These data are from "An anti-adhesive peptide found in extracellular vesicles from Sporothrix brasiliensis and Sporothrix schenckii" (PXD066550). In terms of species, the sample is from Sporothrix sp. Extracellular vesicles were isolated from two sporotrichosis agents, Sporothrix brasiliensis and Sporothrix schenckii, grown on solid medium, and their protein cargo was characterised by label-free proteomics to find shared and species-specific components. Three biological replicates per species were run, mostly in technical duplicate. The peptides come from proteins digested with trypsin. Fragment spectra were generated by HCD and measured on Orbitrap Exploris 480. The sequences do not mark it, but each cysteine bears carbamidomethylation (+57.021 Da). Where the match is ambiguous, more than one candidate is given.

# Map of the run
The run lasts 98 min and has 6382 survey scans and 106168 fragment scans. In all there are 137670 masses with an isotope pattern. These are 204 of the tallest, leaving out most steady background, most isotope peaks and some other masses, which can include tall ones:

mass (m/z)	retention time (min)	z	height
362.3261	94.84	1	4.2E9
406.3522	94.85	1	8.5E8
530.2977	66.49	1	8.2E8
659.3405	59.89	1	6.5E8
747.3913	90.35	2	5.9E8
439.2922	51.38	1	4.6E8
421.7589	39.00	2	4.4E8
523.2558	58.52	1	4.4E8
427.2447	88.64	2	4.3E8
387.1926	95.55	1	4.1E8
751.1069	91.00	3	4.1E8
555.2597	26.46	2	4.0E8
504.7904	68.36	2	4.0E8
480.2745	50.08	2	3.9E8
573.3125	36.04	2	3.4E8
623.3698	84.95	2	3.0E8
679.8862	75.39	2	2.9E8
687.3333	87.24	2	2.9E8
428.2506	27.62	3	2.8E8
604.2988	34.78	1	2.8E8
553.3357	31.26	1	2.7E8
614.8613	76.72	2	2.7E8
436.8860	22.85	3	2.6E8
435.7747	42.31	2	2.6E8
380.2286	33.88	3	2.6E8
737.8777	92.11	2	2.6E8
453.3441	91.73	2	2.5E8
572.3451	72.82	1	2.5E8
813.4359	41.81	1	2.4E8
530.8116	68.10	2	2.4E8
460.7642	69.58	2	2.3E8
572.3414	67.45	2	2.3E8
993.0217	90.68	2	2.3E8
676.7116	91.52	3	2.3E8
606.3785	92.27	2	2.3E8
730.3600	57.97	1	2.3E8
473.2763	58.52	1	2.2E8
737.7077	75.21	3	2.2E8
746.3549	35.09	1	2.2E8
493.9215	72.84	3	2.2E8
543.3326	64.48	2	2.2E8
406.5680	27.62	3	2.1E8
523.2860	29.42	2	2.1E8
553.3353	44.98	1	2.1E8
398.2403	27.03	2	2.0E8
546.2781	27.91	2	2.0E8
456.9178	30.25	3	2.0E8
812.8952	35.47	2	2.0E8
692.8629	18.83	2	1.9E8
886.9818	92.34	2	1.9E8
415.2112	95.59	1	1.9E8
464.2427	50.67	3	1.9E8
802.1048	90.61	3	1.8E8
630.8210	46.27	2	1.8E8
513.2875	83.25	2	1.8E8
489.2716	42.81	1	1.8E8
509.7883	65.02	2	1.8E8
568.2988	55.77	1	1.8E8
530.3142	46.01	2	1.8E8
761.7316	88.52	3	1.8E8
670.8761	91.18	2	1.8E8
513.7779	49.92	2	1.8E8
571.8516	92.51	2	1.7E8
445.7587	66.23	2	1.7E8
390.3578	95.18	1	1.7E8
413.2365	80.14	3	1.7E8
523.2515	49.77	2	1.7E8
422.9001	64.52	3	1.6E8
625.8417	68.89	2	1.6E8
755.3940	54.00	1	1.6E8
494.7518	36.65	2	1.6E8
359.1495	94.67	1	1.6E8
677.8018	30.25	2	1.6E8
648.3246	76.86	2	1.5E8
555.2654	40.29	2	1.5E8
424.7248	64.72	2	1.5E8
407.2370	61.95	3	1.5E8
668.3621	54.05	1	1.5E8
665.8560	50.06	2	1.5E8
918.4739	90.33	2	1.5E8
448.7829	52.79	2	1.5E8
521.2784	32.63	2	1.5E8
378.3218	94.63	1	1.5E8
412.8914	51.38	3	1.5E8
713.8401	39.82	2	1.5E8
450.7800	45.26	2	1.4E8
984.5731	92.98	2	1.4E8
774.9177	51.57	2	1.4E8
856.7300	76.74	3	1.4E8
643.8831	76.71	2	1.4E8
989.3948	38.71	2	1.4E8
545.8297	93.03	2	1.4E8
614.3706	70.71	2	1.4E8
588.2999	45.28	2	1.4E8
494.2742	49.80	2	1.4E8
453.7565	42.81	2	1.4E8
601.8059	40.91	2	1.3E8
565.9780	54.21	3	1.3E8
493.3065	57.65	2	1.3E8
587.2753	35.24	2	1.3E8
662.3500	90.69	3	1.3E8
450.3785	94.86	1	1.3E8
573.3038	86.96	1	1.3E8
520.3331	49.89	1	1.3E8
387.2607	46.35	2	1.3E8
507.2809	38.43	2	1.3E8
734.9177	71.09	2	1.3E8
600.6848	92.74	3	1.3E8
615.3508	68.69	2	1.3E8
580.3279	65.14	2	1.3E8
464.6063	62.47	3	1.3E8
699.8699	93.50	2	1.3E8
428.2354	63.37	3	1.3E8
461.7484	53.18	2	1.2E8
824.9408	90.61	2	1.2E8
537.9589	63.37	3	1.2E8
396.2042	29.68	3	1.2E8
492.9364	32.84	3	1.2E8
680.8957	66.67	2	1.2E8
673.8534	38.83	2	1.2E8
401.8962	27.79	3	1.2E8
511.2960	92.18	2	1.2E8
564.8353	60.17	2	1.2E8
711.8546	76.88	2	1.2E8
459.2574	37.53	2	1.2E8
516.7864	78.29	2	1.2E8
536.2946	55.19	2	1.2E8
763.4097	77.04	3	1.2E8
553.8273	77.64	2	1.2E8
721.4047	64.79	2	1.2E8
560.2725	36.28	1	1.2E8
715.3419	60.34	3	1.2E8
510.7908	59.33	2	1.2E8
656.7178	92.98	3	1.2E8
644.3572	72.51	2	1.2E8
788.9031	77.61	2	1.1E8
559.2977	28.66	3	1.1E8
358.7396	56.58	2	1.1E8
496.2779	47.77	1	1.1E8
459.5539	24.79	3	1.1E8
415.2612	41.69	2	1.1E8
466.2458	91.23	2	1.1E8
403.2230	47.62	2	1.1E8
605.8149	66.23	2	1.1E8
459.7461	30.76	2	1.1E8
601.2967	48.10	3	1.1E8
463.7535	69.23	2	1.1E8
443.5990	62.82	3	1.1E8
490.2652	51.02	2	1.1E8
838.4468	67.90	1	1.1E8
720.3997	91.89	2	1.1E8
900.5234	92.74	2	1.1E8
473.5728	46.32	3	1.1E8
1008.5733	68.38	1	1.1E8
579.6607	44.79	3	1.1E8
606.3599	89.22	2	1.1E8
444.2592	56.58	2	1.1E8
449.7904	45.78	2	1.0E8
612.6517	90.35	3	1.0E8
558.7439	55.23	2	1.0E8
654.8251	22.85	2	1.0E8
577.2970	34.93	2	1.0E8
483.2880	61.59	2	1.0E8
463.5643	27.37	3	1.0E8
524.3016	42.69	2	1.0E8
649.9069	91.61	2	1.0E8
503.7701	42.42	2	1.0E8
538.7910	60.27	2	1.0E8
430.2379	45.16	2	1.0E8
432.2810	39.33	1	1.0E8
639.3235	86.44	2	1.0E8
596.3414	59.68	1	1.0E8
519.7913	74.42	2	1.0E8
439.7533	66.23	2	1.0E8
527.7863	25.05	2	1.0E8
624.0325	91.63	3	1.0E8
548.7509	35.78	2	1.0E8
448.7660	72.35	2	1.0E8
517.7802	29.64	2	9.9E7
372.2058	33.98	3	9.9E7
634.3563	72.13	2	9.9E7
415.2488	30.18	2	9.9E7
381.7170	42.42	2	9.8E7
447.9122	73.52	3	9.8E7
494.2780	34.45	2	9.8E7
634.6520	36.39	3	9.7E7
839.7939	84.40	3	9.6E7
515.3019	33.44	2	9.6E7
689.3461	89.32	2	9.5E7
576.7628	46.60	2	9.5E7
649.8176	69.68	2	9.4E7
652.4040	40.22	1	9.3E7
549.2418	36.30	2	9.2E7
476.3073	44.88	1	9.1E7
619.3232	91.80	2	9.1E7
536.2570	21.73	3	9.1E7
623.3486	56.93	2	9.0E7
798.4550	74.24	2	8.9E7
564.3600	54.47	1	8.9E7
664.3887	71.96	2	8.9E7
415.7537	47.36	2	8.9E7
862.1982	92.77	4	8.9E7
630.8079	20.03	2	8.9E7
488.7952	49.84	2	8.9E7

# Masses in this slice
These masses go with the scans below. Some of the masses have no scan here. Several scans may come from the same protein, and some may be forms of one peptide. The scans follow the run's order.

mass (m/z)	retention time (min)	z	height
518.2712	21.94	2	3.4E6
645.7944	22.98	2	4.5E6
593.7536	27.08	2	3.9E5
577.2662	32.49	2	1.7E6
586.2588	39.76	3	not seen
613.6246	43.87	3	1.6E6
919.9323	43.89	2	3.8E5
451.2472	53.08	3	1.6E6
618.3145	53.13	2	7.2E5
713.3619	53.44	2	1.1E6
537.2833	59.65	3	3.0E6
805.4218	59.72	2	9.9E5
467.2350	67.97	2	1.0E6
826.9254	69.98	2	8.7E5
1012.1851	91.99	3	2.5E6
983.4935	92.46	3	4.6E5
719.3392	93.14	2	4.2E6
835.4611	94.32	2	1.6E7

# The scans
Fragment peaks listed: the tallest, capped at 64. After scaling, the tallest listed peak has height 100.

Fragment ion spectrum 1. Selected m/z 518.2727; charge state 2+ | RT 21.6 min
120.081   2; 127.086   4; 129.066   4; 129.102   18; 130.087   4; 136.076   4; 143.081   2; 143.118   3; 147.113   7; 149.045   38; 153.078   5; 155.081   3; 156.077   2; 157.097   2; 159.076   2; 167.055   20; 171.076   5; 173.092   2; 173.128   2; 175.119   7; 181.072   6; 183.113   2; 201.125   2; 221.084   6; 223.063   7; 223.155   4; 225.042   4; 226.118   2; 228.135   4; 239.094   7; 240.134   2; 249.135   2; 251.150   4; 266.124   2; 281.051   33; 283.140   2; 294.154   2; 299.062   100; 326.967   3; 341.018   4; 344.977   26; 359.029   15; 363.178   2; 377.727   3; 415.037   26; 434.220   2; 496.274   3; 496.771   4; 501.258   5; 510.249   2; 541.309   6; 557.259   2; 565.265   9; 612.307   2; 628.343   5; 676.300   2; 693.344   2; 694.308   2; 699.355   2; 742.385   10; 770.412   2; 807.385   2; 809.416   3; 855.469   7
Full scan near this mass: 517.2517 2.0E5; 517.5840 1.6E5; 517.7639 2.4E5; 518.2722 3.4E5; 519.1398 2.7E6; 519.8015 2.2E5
ID: unknown

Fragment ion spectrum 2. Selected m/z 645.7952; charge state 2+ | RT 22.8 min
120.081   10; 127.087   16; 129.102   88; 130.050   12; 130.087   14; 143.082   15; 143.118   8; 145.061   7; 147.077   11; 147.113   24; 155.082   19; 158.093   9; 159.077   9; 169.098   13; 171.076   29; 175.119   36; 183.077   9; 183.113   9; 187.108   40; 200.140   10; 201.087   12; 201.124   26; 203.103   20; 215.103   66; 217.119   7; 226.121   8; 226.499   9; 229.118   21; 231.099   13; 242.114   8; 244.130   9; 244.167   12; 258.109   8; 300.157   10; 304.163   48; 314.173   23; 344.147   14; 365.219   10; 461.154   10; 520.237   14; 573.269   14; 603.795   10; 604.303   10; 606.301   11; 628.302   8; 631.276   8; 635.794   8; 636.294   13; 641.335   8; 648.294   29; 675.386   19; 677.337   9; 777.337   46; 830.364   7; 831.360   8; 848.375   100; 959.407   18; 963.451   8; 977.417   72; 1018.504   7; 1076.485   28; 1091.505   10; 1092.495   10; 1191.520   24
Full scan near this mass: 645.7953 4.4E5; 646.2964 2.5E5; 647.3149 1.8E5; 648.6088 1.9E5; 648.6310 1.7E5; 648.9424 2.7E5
ID: no peptide assigned

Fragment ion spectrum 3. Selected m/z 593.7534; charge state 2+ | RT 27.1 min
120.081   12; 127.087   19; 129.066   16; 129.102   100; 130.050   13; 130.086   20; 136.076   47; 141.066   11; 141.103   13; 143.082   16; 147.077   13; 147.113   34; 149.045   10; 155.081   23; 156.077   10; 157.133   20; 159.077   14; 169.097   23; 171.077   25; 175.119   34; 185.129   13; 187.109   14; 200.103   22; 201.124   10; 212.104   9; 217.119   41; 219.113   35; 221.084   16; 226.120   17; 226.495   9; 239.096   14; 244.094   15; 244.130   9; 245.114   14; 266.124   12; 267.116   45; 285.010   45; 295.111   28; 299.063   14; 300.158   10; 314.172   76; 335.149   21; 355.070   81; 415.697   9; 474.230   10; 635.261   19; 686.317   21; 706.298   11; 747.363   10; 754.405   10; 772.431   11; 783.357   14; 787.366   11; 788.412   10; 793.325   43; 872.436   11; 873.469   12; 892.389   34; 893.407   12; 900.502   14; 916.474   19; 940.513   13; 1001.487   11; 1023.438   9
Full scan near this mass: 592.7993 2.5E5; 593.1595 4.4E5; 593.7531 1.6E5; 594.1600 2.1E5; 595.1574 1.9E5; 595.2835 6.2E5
ID: YMVSAGQDCR 99%
Source protein: U3 small nucleolar RNA-associated protein 7 (utp7, A0ABP0CNU7, Sporothrix eucalyptigena)
Ion assignments: 136.076: Y immonium, 267.116: a2, 793.325: y7, 175.119: y1, 892.389: y8, 295.111: b2, 335.149: y2, 635.261: y5, 706.298: y6, 1023.438: y9

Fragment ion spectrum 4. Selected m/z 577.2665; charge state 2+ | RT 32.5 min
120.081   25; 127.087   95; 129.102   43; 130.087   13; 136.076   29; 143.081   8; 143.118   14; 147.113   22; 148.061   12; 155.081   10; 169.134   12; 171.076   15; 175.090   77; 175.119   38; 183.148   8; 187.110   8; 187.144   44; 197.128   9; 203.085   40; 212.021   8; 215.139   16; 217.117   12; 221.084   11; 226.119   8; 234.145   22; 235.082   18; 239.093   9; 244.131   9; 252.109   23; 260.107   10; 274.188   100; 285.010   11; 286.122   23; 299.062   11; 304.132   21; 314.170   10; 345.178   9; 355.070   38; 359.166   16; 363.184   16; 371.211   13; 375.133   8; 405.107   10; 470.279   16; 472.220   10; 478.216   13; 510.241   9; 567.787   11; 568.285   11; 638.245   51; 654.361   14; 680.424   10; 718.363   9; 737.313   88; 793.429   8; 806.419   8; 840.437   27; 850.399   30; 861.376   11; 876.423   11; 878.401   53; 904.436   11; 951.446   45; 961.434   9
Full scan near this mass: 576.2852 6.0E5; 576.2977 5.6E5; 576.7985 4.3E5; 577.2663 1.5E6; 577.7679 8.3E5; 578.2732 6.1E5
ID: AMTIVCDESK 99%
Source protein: Eukaryotic translation initiation factor 3 subunit I (TIF34, A0ABP0C590, Sporothrix eucalyptigena)
Ion assignments: 737.313: y6, 175.090: a2, 638.245: y5, 951.446: y8, 129.102: y1-H2O, 203.085: b2, 850.399: y7, 286.122: b3-H2O, 234.145: y2, 147.113: y1, 304.132: b3, 363.184: y3, 130.087: y1-NH3, 478.216: y4, 217.117: y2-NH3, 405.107: internal CDE, 345.178: y3-H2O, 375.133: internal VCD

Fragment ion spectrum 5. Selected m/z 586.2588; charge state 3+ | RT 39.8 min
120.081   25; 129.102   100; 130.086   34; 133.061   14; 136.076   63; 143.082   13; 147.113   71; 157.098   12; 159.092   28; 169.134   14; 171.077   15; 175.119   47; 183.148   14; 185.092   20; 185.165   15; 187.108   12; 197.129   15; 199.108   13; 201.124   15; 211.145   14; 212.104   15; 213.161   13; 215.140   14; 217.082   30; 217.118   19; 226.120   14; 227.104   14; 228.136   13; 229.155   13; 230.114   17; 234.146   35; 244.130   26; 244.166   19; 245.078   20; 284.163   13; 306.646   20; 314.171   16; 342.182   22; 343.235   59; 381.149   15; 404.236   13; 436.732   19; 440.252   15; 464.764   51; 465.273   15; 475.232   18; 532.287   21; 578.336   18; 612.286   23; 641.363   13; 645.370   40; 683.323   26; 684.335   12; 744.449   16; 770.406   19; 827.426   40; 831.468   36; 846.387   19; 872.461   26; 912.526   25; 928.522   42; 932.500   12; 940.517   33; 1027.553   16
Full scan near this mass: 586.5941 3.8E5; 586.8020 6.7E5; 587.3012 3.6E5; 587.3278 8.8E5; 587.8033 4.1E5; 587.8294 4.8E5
ID: DQHICAWYAHNGER 90%
Source protein: Eukaryotic translation initiation factor 3 subunit I (TIF34, A0ABP0C590, Sporothrix eucalyptigena)
Ion assignments: 136.076: Y immonium, 175.119: y1, 159.092: W immonium, 683.323: y6, 612.286: y5, 306.646: y5++, 846.387: y7, 475.232: y4, 381.149: b3

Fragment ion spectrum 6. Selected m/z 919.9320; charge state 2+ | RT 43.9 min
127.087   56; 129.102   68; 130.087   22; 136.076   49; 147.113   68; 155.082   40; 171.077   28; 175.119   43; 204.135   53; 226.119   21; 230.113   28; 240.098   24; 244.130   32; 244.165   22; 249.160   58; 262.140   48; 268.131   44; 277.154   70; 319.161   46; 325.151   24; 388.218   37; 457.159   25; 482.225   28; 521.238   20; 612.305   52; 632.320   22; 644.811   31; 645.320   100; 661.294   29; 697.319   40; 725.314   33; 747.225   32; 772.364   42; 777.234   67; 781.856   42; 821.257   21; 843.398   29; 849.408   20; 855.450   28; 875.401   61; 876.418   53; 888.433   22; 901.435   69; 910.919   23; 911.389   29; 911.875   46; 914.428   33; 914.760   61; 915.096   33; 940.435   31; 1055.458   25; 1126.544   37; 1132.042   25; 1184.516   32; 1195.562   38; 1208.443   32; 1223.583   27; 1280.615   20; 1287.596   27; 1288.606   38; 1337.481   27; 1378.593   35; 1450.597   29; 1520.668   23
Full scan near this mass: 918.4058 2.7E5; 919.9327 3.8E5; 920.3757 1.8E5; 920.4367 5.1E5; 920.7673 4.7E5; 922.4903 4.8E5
ID: YIIAGHEDGSVSQYDGK 99%
Source protein: Eukaryotic translation initiation factor 3 subunit I (TIF34, A0ABP0C590, Sporothrix eucalyptigena)
Ion assignments: 277.154: b2, 129.102: y1-H2O, 147.113: y1, 249.160: a2, 204.135: y2, 136.076: Y immonium, 319.161: y3, 781.856: y15++, 697.319: y6, 1378.593: y13, 725.314: y14++, 1184.516: y11, 244.130: internal GSV, 940.435: y9, 661.294: y12++, 482.225: y4, 1055.458: y10, 910.919: precursor-H2O++, 130.087: y1-NH3, 226.119: internal GSV-H2O

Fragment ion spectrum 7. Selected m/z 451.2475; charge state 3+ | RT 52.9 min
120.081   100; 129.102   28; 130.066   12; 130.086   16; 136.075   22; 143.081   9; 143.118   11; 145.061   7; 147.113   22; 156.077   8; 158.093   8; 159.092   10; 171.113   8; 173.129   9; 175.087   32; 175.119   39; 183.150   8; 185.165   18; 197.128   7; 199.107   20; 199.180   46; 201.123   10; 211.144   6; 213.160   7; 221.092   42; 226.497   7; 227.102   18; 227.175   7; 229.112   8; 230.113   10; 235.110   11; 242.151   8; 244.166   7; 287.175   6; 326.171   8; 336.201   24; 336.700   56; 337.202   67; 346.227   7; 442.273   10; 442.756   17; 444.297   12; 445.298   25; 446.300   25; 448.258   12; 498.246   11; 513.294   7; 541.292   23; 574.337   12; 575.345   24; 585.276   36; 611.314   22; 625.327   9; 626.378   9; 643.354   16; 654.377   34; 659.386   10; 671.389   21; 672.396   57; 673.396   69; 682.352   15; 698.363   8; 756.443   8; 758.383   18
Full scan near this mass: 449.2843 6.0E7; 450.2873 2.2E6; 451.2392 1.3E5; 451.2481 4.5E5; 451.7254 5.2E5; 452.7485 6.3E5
ID: no peptide assigned

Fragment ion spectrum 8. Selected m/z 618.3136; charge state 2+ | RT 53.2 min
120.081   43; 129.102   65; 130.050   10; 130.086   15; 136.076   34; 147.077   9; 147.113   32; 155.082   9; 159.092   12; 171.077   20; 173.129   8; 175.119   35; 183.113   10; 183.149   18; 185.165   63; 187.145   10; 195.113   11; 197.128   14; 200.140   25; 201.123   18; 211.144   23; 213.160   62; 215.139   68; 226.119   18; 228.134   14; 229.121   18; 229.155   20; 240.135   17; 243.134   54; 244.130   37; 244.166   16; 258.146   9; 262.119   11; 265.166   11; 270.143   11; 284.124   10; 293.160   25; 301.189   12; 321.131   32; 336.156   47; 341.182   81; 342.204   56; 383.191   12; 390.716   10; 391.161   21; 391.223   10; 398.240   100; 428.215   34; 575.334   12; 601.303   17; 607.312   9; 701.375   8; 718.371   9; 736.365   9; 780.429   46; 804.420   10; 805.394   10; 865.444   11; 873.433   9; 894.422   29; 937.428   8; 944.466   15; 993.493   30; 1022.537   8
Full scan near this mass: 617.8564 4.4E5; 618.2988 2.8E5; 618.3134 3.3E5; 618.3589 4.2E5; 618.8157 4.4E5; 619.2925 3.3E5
ID: LEVGTETMLDK 99%
Source protein: Hydroxymethylglutaryl-CoA synthase (ERG13, A0ABP0B0R0, Sporothrix eucalyptigena)
Ion assignments: 215.139: a2, 129.102: y1-H2O, 342.204: b3, 243.134: b2, 244.130: y2-H2O, 147.113: y1, 993.493: y9, 894.422: y8, 240.135: internal VGT-H2O, 130.086: y1-NH3, 607.312: y5, 258.146: internal VGT

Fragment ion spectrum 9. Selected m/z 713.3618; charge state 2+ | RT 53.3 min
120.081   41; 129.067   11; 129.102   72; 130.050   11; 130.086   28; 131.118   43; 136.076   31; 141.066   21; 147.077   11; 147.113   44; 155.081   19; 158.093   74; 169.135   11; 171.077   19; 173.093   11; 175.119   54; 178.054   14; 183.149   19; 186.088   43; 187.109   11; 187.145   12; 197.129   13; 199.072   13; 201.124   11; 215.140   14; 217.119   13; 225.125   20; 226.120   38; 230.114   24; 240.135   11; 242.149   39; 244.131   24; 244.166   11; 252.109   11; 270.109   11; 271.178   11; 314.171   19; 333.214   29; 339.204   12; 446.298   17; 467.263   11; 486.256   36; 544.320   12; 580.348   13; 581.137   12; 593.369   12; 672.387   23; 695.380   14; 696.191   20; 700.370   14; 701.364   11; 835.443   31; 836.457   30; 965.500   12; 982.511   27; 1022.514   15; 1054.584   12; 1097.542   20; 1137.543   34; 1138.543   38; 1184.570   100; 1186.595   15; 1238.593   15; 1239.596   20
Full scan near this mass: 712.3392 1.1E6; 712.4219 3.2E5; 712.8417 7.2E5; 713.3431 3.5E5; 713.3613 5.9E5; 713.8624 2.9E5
ID: LQSDFYQQQLR 99%
Source protein: Pyrimidine nucleotide transporter, mitochondrial (RIM2, A0ABP0B7X6, Sporothrix eucalyptigena)
Ion assignments: 1184.570: y9, 158.093: y1-NH3, 175.119: y1, 120.081: F immonium, 242.149: b2, 136.076: Y immonium, 835.443: y6, 982.511: y7, 225.125: b2-NH3, 1097.542: y8, 544.320: y4, 271.178: y2-NH3

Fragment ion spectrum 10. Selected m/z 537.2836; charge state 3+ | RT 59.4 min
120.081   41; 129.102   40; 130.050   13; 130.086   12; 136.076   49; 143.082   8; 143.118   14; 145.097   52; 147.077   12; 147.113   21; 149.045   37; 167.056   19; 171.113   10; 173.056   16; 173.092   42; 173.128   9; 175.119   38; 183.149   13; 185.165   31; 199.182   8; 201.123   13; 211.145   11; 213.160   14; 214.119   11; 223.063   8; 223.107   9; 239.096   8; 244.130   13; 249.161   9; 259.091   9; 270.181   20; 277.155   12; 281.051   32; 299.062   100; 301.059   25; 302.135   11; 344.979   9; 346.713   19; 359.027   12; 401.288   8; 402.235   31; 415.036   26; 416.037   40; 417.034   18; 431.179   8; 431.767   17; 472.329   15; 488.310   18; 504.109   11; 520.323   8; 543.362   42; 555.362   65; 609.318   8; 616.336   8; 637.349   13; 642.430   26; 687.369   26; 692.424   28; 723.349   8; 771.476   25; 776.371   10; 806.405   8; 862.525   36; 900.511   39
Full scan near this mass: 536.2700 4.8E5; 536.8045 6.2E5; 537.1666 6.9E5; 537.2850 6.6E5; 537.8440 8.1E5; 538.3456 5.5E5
ID: GHFGPLNTVAVDPTGK 90%
Source protein: Eukaryotic translation initiation factor 3 subunit I (TIF34, A0ABP0C590, Sporothrix eucalyptigena)
Ion assignments: 120.081: F immonium, 129.102: y1-H2O, 402.235: y4, 687.369: y7, 147.113: y1, 130.086: y1-NH3, 723.349: b7, 609.318: b6, 806.405: b8-H2O, 616.336: y6

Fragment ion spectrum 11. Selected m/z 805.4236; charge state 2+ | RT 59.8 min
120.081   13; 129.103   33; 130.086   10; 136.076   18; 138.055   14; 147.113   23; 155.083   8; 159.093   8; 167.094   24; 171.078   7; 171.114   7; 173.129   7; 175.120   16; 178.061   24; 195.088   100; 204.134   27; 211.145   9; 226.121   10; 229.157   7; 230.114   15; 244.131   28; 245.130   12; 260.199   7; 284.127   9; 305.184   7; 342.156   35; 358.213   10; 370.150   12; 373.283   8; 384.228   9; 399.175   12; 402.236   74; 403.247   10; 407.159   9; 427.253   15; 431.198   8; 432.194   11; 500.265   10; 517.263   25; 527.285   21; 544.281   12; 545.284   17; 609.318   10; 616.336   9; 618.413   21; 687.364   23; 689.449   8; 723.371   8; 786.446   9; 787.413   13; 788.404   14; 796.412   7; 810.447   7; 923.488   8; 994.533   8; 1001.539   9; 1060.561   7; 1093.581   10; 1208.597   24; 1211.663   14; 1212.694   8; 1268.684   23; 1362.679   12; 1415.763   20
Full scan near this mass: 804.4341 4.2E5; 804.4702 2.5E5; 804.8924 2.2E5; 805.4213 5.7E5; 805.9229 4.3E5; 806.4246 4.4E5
The same neutral mass as scan 10, at another charge and at about the same time. Shared peaks include that scan's b6, y1, y4, y6 and y7.
ID: GHFGPLNTVAVDPTGK 99%
Source protein: Eukaryotic translation initiation factor 3 subunit I (TIF34, A0ABP0C590, Sporothrix eucalyptigena)
Ion assignments: 195.088: b2, 402.236: y4, 342.156: b3, 129.103: y1-H2O, 204.134: y2, 517.263: y5, 1208.597: b12, 167.094: a2, 687.364: y7, 1268.684: y13, 147.113: y1, 1415.763: y14, 1211.663: y12, 120.081: F immonium, 399.175: b4, 130.086: y1-NH3, 1093.581: b11, 609.318: b6, 384.228: y4-H2O, 616.336: y6, 211.145: internal PL, 786.446: y8, 1001.539: y10, 923.488: b9, 723.371: b7, 155.083: internal GP, 796.412: precursor-H2O++, 305.184: y3, 171.114: internal VA

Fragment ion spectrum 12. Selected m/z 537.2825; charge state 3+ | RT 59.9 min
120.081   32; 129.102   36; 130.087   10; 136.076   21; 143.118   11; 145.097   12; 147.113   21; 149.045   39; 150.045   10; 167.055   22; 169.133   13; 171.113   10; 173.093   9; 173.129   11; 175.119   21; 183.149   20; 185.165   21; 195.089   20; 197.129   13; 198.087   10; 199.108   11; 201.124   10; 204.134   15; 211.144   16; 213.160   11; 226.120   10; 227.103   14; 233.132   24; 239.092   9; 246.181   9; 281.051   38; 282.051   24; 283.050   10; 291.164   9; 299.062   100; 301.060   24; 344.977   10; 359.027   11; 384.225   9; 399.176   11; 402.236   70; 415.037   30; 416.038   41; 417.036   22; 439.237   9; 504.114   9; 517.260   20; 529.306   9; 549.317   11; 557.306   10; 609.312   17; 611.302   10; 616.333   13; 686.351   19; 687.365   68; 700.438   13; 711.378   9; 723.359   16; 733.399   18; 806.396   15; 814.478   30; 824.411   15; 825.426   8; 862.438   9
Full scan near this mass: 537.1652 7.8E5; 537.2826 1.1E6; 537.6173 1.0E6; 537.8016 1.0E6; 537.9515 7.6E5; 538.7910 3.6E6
The same precursor as scan 10. The peaks in common include that scan's b6, b7, y1, y4, y6 and y7.
ID: GHFGPLNTVAVDPTGK 99%
Source protein: Eukaryotic translation initiation factor 3 subunit I (TIF34, A0ABP0C590, Sporothrix eucalyptigena)
Ion assignments: 402.236: y4, 687.365: y7, 129.102: y1-H2O, 120.081: F immonium, 147.113: y1, 195.089: b2, 517.260: y5, 609.312: b6, 723.359: b7, 824.411: b8, 806.396: b8-H2O, 204.134: y2, 616.333: y6, 399.176: b4, 130.087: y1-NH3, 384.225: y4-H2O

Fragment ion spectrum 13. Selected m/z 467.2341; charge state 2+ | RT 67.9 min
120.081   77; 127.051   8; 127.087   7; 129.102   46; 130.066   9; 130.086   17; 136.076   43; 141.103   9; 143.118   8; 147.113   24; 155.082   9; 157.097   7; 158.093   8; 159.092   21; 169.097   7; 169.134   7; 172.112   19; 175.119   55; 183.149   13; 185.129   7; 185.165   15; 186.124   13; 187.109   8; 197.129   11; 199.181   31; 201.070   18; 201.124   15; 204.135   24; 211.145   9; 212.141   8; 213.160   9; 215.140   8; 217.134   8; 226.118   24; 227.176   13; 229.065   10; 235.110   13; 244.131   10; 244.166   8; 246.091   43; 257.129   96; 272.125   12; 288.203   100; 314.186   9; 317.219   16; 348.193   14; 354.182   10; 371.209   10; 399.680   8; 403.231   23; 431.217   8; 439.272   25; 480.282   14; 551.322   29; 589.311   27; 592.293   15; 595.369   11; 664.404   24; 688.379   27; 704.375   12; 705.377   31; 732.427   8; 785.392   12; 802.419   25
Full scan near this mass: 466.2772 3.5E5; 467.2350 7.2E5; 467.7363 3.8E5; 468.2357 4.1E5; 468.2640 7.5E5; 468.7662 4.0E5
ID: MNVWDIR 99%
Source protein: U3 small nucleolar RNA-associated protein 7 (utp7, A0ABP0CNU7, Sporothrix eucalyptigena)
Ion assignments: 288.203: y2, 175.119: y1, 246.091: b2, 589.311: y4, 688.379: y5, 802.419: y6, 403.231: y3, 159.092: W immonium, 785.392: y6-NH3, 229.065: b2-NH3, 158.093: y1-NH3

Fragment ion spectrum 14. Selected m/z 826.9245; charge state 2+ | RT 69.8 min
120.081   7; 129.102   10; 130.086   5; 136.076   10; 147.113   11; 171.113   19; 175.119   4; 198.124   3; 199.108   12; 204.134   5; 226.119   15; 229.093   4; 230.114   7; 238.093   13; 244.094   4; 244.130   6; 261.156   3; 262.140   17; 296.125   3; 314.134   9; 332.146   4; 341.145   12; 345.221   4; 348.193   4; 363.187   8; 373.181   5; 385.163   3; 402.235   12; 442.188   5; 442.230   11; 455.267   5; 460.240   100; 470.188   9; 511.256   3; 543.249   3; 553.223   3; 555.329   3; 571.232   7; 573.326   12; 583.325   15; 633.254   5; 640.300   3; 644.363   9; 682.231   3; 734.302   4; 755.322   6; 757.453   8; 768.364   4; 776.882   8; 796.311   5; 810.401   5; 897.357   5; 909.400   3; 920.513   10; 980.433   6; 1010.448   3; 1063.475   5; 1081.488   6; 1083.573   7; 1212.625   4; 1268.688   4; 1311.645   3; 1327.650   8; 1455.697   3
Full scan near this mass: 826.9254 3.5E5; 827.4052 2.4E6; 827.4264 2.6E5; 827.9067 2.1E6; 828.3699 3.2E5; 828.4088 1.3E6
ID: (carb)-GHFGPLNTVAVDPTGK 40%
Source protein: Eukaryotic translation initiation factor 3 subunit I (TIF34, A0ABP0C590, Sporothrix eucalyptigena), if the peptide is right
Ion assignments: 238.093: b2, 402.235: y4, 147.113: y1, 129.102: y1-H2O, 120.081: F immonium, 442.188: b4, 130.086: y1-NH3, 204.134: y2, 1268.688: y13, 385.163: b3

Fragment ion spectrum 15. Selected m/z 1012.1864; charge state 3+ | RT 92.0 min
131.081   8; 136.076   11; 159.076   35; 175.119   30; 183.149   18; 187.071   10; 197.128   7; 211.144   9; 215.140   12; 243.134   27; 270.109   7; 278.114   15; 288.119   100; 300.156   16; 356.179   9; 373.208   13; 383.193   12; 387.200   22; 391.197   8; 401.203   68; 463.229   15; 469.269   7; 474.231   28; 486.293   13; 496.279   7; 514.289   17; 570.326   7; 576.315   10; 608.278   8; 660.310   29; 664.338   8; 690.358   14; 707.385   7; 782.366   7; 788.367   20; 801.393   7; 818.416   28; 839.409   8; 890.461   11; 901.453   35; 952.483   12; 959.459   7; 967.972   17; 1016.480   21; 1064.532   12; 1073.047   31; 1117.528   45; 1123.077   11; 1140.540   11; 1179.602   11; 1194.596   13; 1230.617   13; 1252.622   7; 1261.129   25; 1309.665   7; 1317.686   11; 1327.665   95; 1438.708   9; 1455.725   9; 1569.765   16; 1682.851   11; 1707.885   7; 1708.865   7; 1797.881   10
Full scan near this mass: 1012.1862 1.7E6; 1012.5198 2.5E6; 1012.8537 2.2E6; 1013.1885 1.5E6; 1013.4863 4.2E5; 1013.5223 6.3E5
ID: TGELIYNVPIHDLNQPITDLQWSPDR 99%
Source protein: Eukaryotic translation initiation factor 3 subunit I (TIF34, A0ABP0C590, Sporothrix eucalyptigena)
Ion assignments: 288.119: b3, 1327.665: y11, 401.203: b4, 1117.528: y9, 901.453: y7, 159.076: b2, 1073.047: y18++, 175.119: y1, 660.310: y5, 474.231: y4, 243.134: internal EL, 1261.129: y21++, 387.200: y3, 1016.480: y8, 788.367: y6, 183.149: internal PI-CO, 967.972: y16++, 514.289: b5, 300.156: internal GEL, 1569.765: y13, 463.229: internal PIHD, 278.114: internal YN, 690.358: internal PIHDLN, 486.293: a5, 373.208: a4, 1230.617: y10, 383.193: b4-H2O, 215.140: internal IT, 1064.532: y18-NH3++, 136.076: Y immonium, 890.461: b8, 1682.851: y14, 1179.602: y20++, 1797.881: y15, 187.071: internal GE, 576.315: internal PIHDL, 1455.725: y12, 211.144: internal PI, 391.197: internal IYN, 131.081: a2, 664.338: y11++, 959.459: y16-NH3++, 496.279: b5-H2O, 1252.622: y21-NH3++, 1309.665: y11-H2O, 270.109: b3-H2O, 197.128: internal VP, 1707.885: b15

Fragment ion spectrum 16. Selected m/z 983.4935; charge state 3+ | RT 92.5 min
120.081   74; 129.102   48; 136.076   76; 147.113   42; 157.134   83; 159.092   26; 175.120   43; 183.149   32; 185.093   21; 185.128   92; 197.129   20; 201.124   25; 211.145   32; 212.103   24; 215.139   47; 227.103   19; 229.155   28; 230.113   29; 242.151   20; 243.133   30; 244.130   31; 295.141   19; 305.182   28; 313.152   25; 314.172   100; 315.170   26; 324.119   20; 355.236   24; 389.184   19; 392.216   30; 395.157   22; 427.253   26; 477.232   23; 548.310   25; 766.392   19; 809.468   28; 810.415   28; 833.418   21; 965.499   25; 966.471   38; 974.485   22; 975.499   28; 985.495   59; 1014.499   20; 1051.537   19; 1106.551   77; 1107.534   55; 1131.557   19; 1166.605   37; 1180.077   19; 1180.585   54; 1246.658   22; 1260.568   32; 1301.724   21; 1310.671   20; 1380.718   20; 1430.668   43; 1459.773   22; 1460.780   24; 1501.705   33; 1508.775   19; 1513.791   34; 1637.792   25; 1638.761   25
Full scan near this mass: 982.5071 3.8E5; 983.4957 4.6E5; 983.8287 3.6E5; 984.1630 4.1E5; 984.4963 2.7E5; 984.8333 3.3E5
ID: AIEIYFPSQYVEQAELEKFDGVSTGK 99%
Source protein: Hydroxymethylglutaryl-CoA synthase (ERG13, A0ABP0B0R0, Sporothrix eucalyptigena)
Ion assignments: 314.172: b3, 185.128: b2, 157.134: a2, 1106.551: y20++, 136.076: Y immonium, 120.081: F immonium, 129.102: y1-H2O, 147.113: y1, 244.130: internal GVS, 392.216: y4, 305.182: y3, 427.253: b4, 548.310: y6, 313.152: internal PSQ, 1637.792: y15, 1014.499: y18++, 1380.718: y13, 295.141: internal PSQ-H2O, 1180.077: y21++, 1508.775: y14

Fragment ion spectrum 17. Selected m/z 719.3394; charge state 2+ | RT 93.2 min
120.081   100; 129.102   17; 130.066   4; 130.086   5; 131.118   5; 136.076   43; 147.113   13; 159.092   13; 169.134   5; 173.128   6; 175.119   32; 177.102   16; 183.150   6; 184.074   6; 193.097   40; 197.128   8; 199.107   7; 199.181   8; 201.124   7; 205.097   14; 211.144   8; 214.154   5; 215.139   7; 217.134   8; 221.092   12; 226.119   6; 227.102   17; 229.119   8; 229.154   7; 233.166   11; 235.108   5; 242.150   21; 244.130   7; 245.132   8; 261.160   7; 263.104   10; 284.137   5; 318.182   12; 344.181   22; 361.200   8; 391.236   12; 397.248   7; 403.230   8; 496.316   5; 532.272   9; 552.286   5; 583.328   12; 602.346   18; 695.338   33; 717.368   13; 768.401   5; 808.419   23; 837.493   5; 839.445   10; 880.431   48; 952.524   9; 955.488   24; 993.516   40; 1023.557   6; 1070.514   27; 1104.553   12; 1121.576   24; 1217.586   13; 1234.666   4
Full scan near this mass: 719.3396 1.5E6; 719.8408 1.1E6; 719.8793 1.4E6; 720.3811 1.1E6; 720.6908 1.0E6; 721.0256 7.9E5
ID: no peptide assigned

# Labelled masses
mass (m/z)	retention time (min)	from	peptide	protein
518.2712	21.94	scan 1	unknown	-
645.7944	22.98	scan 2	unknown	-
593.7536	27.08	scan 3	YMVSAGQDCR	utp7
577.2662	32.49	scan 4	AMTIVCDESK	TIF34
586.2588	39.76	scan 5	DQHICAWYAHNGER	TIF34
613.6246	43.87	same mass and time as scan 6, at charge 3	YIIAGHEDGSVSQYDGK	TIF34
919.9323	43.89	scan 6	YIIAGHEDGSVSQYDGK	TIF34
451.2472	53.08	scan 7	unknown	-
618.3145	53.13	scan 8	LEVGTETMLDK	ERG13
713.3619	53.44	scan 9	LQSDFYQQQLR	RIM2
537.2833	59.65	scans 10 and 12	GHFGPLNTVAVDPTGK	TIF34
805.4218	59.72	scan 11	GHFGPLNTVAVDPTGK	TIF34
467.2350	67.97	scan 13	MNVWDIR	utp7
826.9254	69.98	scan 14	(carb)-GHFGPLNTVAVDPTGK (only a guess)	TIF34, if the peptide is right
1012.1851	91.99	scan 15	TGELIYNVPIHDLNQPITDLQWSPDR	TIF34
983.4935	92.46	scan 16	AIEIYFPSQYVEQAELEKFDGVSTGK	ERG13
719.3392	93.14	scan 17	unknown	-
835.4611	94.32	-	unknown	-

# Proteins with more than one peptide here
- Scans 3 and 13: 2 peptides of U3 small nucleolar RNA-associated protein 7 (utp7, A0ABP0CNU7, Sporothrix eucalyptigena). These scans cover residues 329-345 of its 573 residues.
- Scans 4, 5, 6, 10, 11, 12 and 15: 5 peptides of Eukaryotic translation initiation factor 3 subunit I (TIF34, A0ABP0C590, Sporothrix eucalyptigena). These scans cover residues 31-44, 140-149, 161-203 and 286-301 of its 340 residues. Scan 14 may belong here too.
- Scans 8 and 16: 2 peptides of Hydroxymethylglutaryl-CoA synthase (ERG13, A0ABP0B0R0, Sporothrix eucalyptigena). These scans cover residues 12-37 and 81-91 of its 461 residues.